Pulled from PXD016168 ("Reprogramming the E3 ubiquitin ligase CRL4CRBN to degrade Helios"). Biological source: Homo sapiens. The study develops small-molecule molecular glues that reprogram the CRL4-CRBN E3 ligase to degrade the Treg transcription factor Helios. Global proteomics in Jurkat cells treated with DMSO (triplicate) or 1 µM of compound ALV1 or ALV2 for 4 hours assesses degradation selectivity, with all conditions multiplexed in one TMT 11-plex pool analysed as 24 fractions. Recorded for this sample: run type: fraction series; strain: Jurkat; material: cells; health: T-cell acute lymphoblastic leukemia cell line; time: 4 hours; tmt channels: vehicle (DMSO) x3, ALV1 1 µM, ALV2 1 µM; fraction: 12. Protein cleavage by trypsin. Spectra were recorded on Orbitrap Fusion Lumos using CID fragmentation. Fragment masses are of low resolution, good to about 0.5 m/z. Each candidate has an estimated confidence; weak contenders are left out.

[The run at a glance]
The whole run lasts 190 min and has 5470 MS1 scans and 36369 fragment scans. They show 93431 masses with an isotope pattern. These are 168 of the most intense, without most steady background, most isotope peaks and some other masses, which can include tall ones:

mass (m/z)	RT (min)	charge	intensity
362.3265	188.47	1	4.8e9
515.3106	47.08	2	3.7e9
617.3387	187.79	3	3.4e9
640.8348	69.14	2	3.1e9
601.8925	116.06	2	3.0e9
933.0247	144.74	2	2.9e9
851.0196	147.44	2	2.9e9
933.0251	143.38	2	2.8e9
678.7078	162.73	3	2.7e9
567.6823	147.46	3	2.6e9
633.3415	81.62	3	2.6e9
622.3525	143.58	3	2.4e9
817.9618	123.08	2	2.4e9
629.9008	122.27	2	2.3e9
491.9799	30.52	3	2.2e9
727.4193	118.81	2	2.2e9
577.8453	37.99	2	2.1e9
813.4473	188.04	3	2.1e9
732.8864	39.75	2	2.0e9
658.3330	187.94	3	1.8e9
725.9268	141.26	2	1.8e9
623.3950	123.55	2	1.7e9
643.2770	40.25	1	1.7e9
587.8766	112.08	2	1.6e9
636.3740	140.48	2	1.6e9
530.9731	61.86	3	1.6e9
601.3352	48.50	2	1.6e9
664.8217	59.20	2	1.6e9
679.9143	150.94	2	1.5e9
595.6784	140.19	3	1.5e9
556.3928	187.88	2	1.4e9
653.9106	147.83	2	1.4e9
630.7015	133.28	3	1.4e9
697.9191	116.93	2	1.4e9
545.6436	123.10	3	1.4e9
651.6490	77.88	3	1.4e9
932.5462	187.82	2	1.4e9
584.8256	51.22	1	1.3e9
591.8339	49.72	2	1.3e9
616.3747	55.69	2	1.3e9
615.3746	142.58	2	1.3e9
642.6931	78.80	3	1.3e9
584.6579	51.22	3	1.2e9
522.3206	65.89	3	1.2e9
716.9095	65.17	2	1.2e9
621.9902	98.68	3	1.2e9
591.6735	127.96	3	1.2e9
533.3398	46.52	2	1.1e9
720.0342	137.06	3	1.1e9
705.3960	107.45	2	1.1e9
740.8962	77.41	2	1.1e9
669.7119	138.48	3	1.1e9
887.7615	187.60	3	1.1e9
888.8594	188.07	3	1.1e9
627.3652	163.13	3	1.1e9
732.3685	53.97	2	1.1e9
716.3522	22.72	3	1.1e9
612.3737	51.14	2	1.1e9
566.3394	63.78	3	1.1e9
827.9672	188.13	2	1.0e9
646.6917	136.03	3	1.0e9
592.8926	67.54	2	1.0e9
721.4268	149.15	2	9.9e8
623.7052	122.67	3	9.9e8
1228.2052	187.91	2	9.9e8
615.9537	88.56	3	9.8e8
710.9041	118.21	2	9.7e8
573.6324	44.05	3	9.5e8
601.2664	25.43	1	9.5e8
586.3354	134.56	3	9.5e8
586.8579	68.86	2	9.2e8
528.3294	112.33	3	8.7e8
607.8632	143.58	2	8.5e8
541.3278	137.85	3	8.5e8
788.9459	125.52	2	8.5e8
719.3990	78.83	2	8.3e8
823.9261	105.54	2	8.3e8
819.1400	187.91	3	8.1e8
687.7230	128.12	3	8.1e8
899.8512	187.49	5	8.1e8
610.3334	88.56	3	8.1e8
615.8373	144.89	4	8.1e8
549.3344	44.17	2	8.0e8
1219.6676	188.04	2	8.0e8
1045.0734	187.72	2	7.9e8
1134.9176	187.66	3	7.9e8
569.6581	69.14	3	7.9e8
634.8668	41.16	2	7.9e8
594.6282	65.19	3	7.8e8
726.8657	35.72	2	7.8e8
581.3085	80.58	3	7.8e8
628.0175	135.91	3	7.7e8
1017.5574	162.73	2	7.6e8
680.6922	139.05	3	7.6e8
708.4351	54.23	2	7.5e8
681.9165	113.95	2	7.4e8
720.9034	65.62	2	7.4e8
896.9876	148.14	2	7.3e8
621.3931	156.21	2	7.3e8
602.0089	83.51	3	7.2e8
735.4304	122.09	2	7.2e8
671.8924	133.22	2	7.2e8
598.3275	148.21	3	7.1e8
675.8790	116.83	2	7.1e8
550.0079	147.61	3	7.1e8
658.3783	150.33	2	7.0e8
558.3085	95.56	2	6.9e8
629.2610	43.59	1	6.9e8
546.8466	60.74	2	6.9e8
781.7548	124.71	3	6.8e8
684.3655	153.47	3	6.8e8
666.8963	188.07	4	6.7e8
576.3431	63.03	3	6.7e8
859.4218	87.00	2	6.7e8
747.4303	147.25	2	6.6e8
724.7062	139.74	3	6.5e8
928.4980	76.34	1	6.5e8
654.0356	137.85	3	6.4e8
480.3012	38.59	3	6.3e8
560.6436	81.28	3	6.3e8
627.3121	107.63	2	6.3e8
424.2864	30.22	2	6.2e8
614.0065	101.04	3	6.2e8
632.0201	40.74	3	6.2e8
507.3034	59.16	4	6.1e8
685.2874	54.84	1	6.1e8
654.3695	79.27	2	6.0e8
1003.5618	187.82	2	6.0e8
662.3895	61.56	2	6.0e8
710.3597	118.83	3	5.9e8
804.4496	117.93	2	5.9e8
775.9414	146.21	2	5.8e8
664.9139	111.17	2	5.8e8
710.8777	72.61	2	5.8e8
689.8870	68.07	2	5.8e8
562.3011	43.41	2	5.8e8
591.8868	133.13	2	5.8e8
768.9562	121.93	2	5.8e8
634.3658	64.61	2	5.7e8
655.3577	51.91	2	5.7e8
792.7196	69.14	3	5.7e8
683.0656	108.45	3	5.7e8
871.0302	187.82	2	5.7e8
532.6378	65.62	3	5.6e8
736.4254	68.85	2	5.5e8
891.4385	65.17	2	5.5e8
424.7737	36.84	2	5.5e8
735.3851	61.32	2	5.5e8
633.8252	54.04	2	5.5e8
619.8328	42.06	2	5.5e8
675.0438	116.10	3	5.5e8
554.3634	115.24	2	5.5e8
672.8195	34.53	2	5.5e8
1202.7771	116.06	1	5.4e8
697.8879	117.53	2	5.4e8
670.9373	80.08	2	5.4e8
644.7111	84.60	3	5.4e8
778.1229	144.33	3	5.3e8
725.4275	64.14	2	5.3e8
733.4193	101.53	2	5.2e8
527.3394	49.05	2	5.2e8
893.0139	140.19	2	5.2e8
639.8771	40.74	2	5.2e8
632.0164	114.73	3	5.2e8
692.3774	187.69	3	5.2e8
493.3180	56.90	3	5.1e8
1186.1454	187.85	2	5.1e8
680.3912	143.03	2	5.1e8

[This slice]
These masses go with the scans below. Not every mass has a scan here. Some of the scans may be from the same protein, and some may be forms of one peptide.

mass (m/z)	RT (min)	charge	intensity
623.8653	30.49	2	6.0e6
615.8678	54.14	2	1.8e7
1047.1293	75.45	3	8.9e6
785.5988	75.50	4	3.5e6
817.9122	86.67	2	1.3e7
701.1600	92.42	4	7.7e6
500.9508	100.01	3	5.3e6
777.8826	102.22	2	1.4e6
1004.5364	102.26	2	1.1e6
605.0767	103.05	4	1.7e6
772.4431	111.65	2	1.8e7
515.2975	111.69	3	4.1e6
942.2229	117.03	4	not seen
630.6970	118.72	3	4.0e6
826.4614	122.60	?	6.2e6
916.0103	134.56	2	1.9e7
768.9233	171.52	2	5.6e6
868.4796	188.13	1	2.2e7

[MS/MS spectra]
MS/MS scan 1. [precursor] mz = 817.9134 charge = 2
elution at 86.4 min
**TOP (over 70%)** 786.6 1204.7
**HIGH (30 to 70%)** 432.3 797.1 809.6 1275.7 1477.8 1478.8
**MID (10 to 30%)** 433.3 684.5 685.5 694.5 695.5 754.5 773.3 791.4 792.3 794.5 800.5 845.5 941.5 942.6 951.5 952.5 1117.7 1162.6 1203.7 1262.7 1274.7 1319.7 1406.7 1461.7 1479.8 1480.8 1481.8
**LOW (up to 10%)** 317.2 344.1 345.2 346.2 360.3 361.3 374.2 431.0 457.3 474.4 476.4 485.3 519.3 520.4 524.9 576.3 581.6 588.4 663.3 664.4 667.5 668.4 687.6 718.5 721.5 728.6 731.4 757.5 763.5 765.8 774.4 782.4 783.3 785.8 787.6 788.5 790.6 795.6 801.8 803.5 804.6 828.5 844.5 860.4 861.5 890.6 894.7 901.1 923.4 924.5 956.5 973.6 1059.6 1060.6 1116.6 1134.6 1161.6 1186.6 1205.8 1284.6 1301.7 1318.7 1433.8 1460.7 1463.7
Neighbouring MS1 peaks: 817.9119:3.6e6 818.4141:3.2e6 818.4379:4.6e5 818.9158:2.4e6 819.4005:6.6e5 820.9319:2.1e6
Peptide matches:
  [TMT6plex]-SDSGSQC[Carbamidomethyl]PLLWR, very high, 99%
Protein: Nuclear exosome regulator NRDE2 (NRDE2, Q9H7Z3)
Fragment annotation: 317.2 (b1), 344.1 (y2-NH3), 361.3 (y2), 432.3 (b2), 433.3 (b2 iso1), 457.3 (y3-NH3), 474.4 (y3), 519.3 (b3), 576.3 (b4), 663.3 (b5), 664.4 (b5 iso1), 667.5 (y5-NH3), 684.5 (y5), 773.3 (b6-H2O), 791.4 (b6), 844.5 (y6), 951.5 (b7), 1059.6 (y8), 1116.6 (y9), 1161.6 (b9), 1186.6 (y10-NH3), 1203.7 (y10), 1274.7 (b10), 1301.7 (y11-NH3), 1318.7 (y11), 1460.7 (b11)

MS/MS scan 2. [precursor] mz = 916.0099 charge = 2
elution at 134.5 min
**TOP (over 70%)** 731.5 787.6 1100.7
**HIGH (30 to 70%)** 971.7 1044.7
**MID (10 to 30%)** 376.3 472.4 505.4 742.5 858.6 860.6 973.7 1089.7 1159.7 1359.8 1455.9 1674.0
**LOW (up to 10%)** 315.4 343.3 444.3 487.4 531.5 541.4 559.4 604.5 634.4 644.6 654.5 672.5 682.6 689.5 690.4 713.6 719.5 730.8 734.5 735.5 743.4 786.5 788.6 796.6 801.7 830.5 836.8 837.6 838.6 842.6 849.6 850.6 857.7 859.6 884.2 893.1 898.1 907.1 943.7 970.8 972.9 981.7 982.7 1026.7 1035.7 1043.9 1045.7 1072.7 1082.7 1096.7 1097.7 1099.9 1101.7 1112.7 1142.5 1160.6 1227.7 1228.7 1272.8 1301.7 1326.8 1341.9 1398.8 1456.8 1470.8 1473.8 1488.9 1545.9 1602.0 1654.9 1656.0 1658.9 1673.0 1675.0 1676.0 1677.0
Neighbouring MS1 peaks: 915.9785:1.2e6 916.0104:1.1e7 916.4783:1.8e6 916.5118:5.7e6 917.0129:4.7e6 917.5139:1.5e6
Peptide matches:
  [TMT6plex]-LESLDALEPEEK[TMT6plex], very high, 99%
Protein: Kinesin-like protein KIF22 (KIF22, Q14807)
Fragment annotation: 315.4 (a1), 343.3 (b1), 376.3 (y1), 472.4 (b2), 505.4 (y2), 559.4 (b3), 644.6 (a4), 654.5 (b4-H2O), 672.5 (b4), 713.6 (y4-H2O), 731.5 (y4), 787.6 (b5), 788.6 (b5 iso1), 842.6 (y5-H2O), 858.6 (b6), 859.6 (b6 iso1), 860.6 (y5), 907.1 (p-H2O²⁺), 943.7 (a7), 971.7 (b7), 973.7 (y6), 1044.7 (y7), 1045.7 (y7 iso1), 1072.7 (a8), 1082.7 (b8-H2O), 1100.7 (b8), 1101.7 (b8 iso1), 1159.7 (y8), 1160.6 (y8 iso1), 1272.8 (y9), 1326.8 (b10), 1359.8 (y10), 1455.9 (b11), 1456.8 (b11 iso1), 1488.9 (y11)

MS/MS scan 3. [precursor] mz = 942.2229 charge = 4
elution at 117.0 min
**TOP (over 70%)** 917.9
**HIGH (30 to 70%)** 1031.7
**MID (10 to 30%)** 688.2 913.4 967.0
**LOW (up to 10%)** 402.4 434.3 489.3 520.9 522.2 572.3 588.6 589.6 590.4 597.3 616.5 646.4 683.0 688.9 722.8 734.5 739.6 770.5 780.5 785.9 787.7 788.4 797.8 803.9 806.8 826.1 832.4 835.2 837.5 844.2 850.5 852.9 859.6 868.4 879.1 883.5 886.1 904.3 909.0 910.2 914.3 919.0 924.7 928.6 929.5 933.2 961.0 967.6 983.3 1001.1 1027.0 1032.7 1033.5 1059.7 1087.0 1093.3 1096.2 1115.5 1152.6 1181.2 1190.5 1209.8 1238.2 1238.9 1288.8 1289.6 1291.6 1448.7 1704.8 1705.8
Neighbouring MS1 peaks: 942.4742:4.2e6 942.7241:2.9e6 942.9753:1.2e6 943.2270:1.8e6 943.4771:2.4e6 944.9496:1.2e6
Peptide matches:
  [TMT6plex]-TASTPT[Phospho]PPQTGGGLEPQANGETPQVAVIVRPDDR, moderate, 75%
  [TMT6plex]-TAST[Phospho]PTPPQTGGGLEPQANGETPQVAVIVRPDDR, very low, 20%
Positional isomers that this scan does not fully resolve.
Protein: Eukaryotic translation initiation factor 4 gamma 1 (EIF4G1, Q04637)
Fragment annotation (best match): 590.4 (b4), 688.2 (y19³⁺), 770.5 (b6-H3PO4), 883.5 (y16²⁺), 917.9 (p-H3PO4⁴⁺), 967.0 (y28³⁺), 1031.7 (y19²⁺), 1059.7 (y30³⁺), 1093.3 (y31³⁺), 1096.2 (y20²⁺), 1181.2 (y22²⁺), 1209.8 (y23²⁺), 1238.2 (y24²⁺), 1288.8 (y25²⁺), 1704.8 (b15), 1705.8 (b15 iso1)

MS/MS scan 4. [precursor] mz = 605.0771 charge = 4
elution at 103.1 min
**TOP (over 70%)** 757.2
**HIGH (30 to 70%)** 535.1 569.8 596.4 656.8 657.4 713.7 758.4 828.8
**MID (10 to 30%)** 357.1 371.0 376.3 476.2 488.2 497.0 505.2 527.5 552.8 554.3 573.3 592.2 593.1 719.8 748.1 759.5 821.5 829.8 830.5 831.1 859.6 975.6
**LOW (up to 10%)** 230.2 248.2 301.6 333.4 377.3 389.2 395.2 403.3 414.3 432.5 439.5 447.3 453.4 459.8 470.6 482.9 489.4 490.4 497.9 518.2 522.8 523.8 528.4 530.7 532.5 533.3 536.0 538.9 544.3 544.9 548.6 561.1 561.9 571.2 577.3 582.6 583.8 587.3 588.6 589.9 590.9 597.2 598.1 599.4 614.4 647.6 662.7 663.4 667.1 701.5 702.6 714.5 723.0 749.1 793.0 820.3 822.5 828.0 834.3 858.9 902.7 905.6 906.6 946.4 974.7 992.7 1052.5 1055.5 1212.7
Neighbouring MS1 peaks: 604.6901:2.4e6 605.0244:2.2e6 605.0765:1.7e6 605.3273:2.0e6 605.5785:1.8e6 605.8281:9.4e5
Peptide matches: no reliable match

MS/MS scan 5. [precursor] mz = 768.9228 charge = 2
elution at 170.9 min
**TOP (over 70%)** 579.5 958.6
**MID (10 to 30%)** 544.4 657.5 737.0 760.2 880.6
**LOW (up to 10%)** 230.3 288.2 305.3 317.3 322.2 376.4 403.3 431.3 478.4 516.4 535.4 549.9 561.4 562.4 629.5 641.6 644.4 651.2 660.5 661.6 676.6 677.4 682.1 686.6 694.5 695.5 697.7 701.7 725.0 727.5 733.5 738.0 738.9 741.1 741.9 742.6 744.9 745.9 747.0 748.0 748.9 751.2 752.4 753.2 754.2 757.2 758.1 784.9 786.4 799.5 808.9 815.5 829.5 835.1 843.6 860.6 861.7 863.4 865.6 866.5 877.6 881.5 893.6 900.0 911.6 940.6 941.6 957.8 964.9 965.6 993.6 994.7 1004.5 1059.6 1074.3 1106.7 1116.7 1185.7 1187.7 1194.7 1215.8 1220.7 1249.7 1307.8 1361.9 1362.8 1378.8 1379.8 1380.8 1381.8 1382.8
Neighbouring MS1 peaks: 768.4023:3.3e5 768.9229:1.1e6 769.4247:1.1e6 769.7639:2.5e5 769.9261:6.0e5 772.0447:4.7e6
Peptide matches:
  [TMT6plex]-SNLLWDTGVFR, very high, 99%
Protein: DNA dC->dU-editing enzyme APOBEC-3D (APOBEC3D, Q96AK3) (or a close relative)
Fragment annotation: 305.3 (y2-NH3), 317.3 (b1), 431.3 (b2), 516.4 (a3), 544.4 (b3), 562.4 (y5-NH3), 579.5 (y5), 629.5 (a4), 657.5 (b4), 694.5 (y6), 695.5 (y6 iso1), 760.2 (p-H2O²⁺), 843.6 (b5), 880.6 (y7), 881.5 (y7 iso1), 941.6 (b6-NH3), 958.6 (b6), 993.6 (y8), 994.7 (y8 iso1), 1059.6 (b7), 1106.7 (y9), 1116.7 (b8), 1215.8 (b9), 1220.7 (y10), 1362.8 (b10)

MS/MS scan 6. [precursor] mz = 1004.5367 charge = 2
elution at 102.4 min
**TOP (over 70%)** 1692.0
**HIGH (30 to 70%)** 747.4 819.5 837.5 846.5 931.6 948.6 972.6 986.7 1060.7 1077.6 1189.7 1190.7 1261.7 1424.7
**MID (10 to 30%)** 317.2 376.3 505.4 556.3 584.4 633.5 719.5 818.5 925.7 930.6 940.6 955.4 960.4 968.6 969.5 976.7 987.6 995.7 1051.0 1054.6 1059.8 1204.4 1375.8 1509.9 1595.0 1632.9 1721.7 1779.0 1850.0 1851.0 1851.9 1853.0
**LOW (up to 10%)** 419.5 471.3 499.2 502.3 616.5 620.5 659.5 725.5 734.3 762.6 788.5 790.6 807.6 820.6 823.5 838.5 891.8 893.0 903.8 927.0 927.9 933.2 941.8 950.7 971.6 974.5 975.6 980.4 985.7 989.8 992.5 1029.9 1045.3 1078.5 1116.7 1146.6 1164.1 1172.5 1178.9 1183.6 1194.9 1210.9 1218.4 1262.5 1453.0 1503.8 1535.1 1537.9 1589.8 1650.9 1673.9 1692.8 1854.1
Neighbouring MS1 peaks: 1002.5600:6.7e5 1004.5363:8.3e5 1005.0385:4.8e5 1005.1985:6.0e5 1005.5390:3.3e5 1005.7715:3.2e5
Peptide matches:
  [TMT6plex]-SPGLYAIEEGEQEK[TMT6plex], very high, 99%
Protein: Nuclear exosome regulator NRDE2 (NRDE2, Q9H7Z3)
Fragment annotation: 317.2 (b1), 376.3 (y1), 471.3 (b3), 505.4 (y2), 584.4 (b4), 616.5 (y3-NH3), 633.5 (y3), 719.5 (a5), 747.4 (b5), 762.6 (y4), 790.6 (a6), 818.5 (b6), 819.5 (y5), 820.6 (y5 iso1), 837.5 (y13-H2O²⁺), 846.5 (y13²⁺), 930.6 (y6-H2O), 931.6 (b7), 948.6 (y6), 995.7 (p-H2O²⁺), 1060.7 (b8), 1077.6 (y7), 1078.5 (y7 iso1), 1189.7 (b9), 1190.7 (y8), 1261.7 (y9), 1262.5 (y9 iso1), 1375.8 (b11), 1424.7 (y10), 1503.8 (b12), 1537.9 (y11), 1595.0 (y12), 1632.9 (b13), 1673.9 (y13-H2O), 1692.0 (y13), 1692.8 (y13 iso1)

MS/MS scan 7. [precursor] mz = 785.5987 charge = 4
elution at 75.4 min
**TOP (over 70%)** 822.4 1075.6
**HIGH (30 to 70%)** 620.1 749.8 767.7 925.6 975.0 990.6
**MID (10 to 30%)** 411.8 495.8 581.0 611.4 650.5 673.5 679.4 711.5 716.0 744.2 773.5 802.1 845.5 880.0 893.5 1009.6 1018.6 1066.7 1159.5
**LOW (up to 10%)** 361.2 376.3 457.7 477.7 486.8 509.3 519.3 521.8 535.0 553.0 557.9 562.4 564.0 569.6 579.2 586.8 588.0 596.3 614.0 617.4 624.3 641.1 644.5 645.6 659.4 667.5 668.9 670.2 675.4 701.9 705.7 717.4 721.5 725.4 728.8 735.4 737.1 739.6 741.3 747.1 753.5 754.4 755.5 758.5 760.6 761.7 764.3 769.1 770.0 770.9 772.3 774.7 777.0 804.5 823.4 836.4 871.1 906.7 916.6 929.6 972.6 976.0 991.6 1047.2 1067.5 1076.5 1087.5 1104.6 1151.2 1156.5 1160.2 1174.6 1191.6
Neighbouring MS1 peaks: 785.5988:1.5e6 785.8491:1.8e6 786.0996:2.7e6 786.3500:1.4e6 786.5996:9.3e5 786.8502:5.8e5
Peptide matches:
  [TMT6plex]-AYEHALQDC[Carbamidomethyl]LGDSC[Carbamidomethyl]VSNPAPTDSC[Carbamidomethyl]SR, very high, 99%
Protein: Nuclear exosome regulator NRDE2 (NRDE2, Q9H7Z3)
Fragment annotation: 411.8 (y7²⁺), 495.8 (y9²⁺), 509.3 (y4), 624.3 (y5), 716.0 (b10²⁺), 725.4 (y6), 773.5 (a5), 802.1 (b12²⁺), 822.4 (y7), 823.4 (y7 iso1), 845.5 (b13²⁺), 893.5 (y8), 925.6 (b14²⁺), 975.0 (b15²⁺), 990.6 (y9), 991.6 (y9 iso1), 1009.6 (b16-H2O²⁺), 1018.6 (b16²⁺), 1066.7 (b17-H2O²⁺), 1075.6 (b17²⁺), 1159.5 (b19²⁺), 1191.6 (y11)

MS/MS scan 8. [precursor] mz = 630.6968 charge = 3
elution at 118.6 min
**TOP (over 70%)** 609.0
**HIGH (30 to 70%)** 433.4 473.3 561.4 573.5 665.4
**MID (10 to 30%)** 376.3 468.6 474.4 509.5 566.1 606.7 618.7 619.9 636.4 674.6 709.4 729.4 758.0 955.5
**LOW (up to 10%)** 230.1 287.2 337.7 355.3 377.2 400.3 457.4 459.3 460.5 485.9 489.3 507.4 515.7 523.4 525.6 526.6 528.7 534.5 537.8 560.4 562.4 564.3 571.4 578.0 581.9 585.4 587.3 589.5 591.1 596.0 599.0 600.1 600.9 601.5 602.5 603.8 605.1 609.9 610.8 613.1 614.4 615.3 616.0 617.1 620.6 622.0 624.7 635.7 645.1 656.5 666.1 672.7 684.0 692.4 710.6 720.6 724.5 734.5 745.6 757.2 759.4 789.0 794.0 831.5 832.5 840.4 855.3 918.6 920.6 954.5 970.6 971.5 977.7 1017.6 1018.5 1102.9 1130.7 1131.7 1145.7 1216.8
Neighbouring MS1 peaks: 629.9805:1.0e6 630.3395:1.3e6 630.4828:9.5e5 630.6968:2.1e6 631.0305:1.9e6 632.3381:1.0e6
Peptide matches:
  [TMT6plex]-YIEVGEGPAALQGK[TMT6plex], very high, 99%
Protein: Rho GTPase-activating protein 32 (ARHGAP32, A7KAX9)
Fragment annotation: 376.3 (y1), 377.2 (y1 iso1), 433.4 (y2), 485.9 (y8²⁺), 561.4 (y3), 562.4 (y3 iso1), 573.5 (b9²⁺), 609.0 (b10²⁺), 665.4 (b11²⁺), 674.6 (y4), 729.4 (b12²⁺), 734.5 (b4), 745.6 (y5), 758.0 (b13²⁺), 920.6 (b6), 970.6 (y8), 977.7 (b7), 1145.7 (b9), 1216.8 (b10)

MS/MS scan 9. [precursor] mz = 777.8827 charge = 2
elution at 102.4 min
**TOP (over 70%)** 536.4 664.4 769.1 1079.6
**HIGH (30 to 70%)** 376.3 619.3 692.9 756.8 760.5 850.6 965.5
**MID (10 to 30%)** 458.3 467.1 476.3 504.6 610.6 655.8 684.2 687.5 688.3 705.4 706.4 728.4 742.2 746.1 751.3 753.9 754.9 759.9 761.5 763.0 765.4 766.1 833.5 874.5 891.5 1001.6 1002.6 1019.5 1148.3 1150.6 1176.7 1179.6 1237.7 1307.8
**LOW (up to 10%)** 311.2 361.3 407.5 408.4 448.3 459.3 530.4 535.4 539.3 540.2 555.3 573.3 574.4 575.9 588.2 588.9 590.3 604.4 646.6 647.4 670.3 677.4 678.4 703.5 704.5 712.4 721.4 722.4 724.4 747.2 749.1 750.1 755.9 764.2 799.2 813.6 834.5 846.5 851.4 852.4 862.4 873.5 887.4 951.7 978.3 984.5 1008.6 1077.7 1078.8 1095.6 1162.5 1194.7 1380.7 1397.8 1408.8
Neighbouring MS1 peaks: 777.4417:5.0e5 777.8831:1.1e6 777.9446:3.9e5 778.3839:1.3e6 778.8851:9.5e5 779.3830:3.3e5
Peptide matches:
  GLFSANDWQC[Carbamidomethyl]K[TMT6plex], very high, 99%
Protein: Zinc finger Ran-binding domain-containing protein 2 (ZRANB2, O95218)
Fragment annotation: 376.3 (y1), 448.3 (a5), 458.3 (b5-H2O), 476.3 (b5), 536.4 (y2), 540.2 (y6²⁺), 573.3 (b6-NH3), 575.9 (y7²⁺), 590.3 (b6), 619.3 (y8²⁺), 647.4 (y3-NH3), 664.4 (y3), 677.4 (a7), 687.5 (b7-H2O), 688.3 (b7-NH3), 692.9 (y9²⁺), 705.4 (b7), 769.1 (p-H2O²⁺), 833.5 (y4-NH3), 834.5 (y4-NH3 iso1), 850.6 (y4), 851.4 (y4 iso1), 873.5 (b8-H2O), 874.5 (b8-NH3), 891.5 (b8), 965.5 (y5), 1001.6 (b9-H2O), 1019.5 (b9), 1079.6 (y6), 1150.6 (y7), 1162.5 (b10-NH3), 1179.6 (b10), 1237.7 (y8)

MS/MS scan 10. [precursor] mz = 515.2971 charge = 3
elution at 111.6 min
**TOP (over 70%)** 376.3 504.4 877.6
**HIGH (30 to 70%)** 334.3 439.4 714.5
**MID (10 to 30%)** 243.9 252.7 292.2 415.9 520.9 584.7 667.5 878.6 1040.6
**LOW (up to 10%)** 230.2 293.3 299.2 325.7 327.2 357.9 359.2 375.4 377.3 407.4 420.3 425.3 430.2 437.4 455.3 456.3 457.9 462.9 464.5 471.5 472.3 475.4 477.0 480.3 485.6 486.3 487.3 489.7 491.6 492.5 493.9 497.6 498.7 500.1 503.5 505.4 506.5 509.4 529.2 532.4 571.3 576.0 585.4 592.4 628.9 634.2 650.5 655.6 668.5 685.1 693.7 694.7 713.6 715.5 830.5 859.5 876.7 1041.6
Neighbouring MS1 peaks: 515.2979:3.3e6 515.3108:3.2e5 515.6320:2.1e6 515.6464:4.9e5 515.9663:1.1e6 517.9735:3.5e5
Peptide matches:
  [TMT6plex]-ELLEYYQK[TMT6plex], very high, 99%
Protein: Coiled-coil domain-containing protein 77 (CCDC77, Q9BR77)
Fragment annotation: 252.7 (y2²⁺), 334.3 (y3²⁺), 357.9 (b4²⁺), 376.3 (y1), 377.3 (y1 iso1), 415.9 (y4²⁺), 439.4 (b5²⁺), 471.5 (y5-H2O²⁺), 480.3 (y5²⁺), 486.3 (y2-H2O), 487.3 (y2-NH3), 504.4 (y2), 505.4 (y2 iso1), 520.9 (b6²⁺), 584.7 (b7²⁺ or y7-H2O²⁺), 585.4 (b3), 650.5 (y3-NH3), 667.5 (y3), 668.5 (y3 iso1), 714.5 (b4), 715.5 (b4 iso1), 830.5 (y4), 877.6 (b5), 878.6 (b5 iso1), 1040.6 (b6), 1041.6 (b6 iso1)

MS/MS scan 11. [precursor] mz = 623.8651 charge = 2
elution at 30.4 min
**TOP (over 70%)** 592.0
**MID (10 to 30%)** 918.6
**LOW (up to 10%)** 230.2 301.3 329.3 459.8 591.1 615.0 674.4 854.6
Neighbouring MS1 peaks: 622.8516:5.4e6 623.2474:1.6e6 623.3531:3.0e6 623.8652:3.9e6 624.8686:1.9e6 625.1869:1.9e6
Peptide matches:
  [TMT6plex]-VPM[Oxidation]PSNK[TMT6plex], high, 90%
Protein: Protein IWS1 homolog (IWS1, Q96ST2)
Fragment annotation: 301.3 (a1), 329.3 (b1), 459.8 (y6²⁺), 615.0 (p-H2O²⁺), 674.4 (y4), 854.6 (b6-NH3), 918.6 (y6)

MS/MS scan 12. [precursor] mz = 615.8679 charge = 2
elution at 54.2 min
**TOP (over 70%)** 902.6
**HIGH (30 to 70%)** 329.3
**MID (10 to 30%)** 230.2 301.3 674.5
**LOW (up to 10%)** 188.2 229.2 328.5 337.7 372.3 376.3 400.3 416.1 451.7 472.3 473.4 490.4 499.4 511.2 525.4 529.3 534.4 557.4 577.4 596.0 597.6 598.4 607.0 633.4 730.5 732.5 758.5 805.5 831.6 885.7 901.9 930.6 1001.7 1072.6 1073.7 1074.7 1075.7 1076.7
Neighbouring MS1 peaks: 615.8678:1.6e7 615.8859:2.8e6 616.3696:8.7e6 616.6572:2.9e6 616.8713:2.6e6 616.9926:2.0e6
Compared with scan 11, the neutral mass is about 15.99 Da lighter. The peaks in common include scan 11's b1 and y4. Moved by the same mass, divided by the ion's charge: scan 11's y6 to 902.6, y6²⁺ to 451.7.
Peptide matches:
  [TMT6plex]-VPMPSNK[TMT6plex], very high, 99%
Protein: Protein IWS1 homolog (IWS1, Q96ST2)
Fragment annotation: 301.3 (a1), 329.3 (b1), 337.7 (y4²⁺), 376.3 (y1), 451.7 (y6²⁺), 473.4 (y2-NH3), 490.4 (y2), 529.3 (a3), 557.4 (b3), 607.0 (p-H2O²⁺), 674.5 (y4), 902.6 (y6)

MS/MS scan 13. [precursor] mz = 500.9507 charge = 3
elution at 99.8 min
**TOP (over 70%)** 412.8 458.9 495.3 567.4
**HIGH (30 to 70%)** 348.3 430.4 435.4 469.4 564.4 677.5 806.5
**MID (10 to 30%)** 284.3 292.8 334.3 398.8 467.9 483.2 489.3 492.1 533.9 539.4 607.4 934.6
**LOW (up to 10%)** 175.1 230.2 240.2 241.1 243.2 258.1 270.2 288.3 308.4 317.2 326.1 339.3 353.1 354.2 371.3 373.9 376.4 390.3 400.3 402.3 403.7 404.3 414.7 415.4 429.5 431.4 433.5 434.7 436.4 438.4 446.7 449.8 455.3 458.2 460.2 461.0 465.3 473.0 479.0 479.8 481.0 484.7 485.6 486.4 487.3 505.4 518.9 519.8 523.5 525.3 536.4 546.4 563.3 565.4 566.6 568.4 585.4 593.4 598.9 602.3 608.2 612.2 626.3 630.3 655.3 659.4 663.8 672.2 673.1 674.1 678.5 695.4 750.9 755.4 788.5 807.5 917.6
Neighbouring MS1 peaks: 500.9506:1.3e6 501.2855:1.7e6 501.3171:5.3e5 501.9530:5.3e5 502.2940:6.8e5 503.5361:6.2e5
Peptide matches:
  [TMT6plex]-SLHQELEFLR, very high, 99%
Protein: Ski oncogene (SKI, P12755)
Fragment annotation: 175.1 (y1), 270.2 (y2-H2O), 284.3 (b3²⁺), 288.3 (y2), 317.2 (b1), 348.3 (b4²⁺), 402.3 (a2), 412.8 (b5²⁺), 430.4 (b2), 431.4 (b2 iso1), 435.4 (y3), 436.4 (y3 iso1), 467.9 (y7²⁺), 469.4 (b6²⁺), 495.3 (p-H2O³⁺), 533.9 (b7²⁺), 536.4 (y8²⁺), 539.4 (a3), 546.4 (y4-H2O), 564.4 (y4), 565.4 (y4 iso1), 567.4 (b3), 568.4 (b3 iso1), 607.4 (b8²⁺), 677.5 (y5), 695.4 (b4), 806.5 (y6), 934.6 (y7)

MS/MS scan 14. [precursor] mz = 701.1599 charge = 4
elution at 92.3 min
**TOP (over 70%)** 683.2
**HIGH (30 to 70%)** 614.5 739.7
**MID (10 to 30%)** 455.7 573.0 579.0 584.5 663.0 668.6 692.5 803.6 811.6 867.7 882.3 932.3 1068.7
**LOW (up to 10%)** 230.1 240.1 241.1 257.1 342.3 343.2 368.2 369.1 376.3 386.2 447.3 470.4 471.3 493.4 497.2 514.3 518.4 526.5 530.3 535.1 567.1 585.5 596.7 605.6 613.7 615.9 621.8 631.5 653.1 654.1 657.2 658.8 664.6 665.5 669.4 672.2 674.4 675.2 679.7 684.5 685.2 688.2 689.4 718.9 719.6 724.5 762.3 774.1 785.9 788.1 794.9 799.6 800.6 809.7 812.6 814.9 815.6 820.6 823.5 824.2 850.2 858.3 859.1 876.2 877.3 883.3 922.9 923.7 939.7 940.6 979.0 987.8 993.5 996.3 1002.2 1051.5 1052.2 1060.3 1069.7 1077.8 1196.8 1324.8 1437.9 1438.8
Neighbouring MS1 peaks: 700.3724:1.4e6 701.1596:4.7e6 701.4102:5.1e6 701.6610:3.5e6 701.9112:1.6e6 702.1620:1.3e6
Peptide matches:
  [TMT6plex]-LQIVQQEQQLHASNRPALAAK[TMT6plex], very high, 99%
Protein: mRNA-decapping enzyme 1B (DCP1B, Q8IZD4)
Fragment annotation: 376.3 (y1), 447.3 (y2), 455.7 (y11³⁺), 471.3 (b2), 518.4 (y3), 579.0 (y9²⁺ or y14³⁺), 584.5 (b3), 585.5 (b3 iso1), 614.5 (y10²⁺), 631.5 (y4), 668.6 (b15³⁺), 683.2 (y11²⁺), 684.5 (y5-H2O), 719.6 (b10²⁺), 739.7 (y12²⁺), 788.1 (b11²⁺), 799.6 (y6), 800.6 (y6 iso1), 803.6 (y13²⁺), 811.6 (b5), 812.6 (b5 iso1), 823.5 (b12²⁺), 867.7 (y14²⁺), 932.3 (y15²⁺), 939.7 (b6), 940.6 (b6 iso1), 996.3 (y16²⁺), 1060.3 (y17²⁺), 1068.7 (b7), 1196.8 (b8), 1324.8 (b9), 1437.9 (b10), 1438.8 (b10 iso1)

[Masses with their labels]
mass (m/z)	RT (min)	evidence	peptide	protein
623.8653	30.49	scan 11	[TMT6plex]-VPM[Oxidation]PSNK[TMT6plex]	IWS1
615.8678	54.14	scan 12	[TMT6plex]-VPMPSNK[TMT6plex]	IWS1
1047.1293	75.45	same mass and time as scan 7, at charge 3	[TMT6plex]-AYEHALQDC[Carbamidomethyl]LGDSC[Carbamidomethyl]VSNPAPTDSC[Carbamidomethyl]SR	NRDE2
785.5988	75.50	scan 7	[TMT6plex]-AYEHALQDC[Carbamidomethyl]LGDSC[Carbamidomethyl]VSNPAPTDSC[Carbamidomethyl]SR	NRDE2
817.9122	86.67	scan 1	[TMT6plex]-SDSGSQC[Carbamidomethyl]PLLWR	NRDE2
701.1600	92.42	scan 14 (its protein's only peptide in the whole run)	[TMT6plex]-LQIVQQEQQLHASNRPALAAK[TMT6plex]	DCP1B (rests on one peptide)
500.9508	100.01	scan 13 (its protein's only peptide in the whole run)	[TMT6plex]-SLHQELEFLR	SKI (rests on one peptide)
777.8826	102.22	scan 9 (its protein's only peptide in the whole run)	GLFSANDWQC[Carbamidomethyl]K[TMT6plex]	ZRANB2 (rests on one peptide)
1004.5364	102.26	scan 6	[TMT6plex]-SPGLYAIEEGEQEK[TMT6plex]	NRDE2
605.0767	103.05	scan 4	unassigned	-
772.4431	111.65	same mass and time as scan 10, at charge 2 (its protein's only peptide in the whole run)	[TMT6plex]-ELLEYYQK[TMT6plex]	CCDC77 (rests on one peptide)
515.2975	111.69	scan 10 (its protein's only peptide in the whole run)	[TMT6plex]-ELLEYYQK[TMT6plex]	CCDC77 (rests on one peptide)
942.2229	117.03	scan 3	[TMT6plex]-TASTPT[Phospho]PPQTGGGLEPQANGETPQVAVIVRPDDR (site uncertain)	EIF4G1
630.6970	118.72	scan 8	[TMT6plex]-YIEVGEGPAALQGK[TMT6plex]	ARHGAP32
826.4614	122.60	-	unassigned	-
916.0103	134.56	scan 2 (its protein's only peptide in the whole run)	[TMT6plex]-LESLDALEPEEK[TMT6plex]	KIF22 (rests on one peptide)
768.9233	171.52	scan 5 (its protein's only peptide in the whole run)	[TMT6plex]-SNLLWDTGVFR	APOBEC3D (or a close relative) (rests on one peptide)
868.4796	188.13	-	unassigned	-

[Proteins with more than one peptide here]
- Scans 1, 6 and 7: 3 peptides of Nuclear exosome regulator NRDE2 (NRDE2, Q9H7Z3). These scans cover residues 341-354, 877-902 and 1082-1093 of its 1164 residues.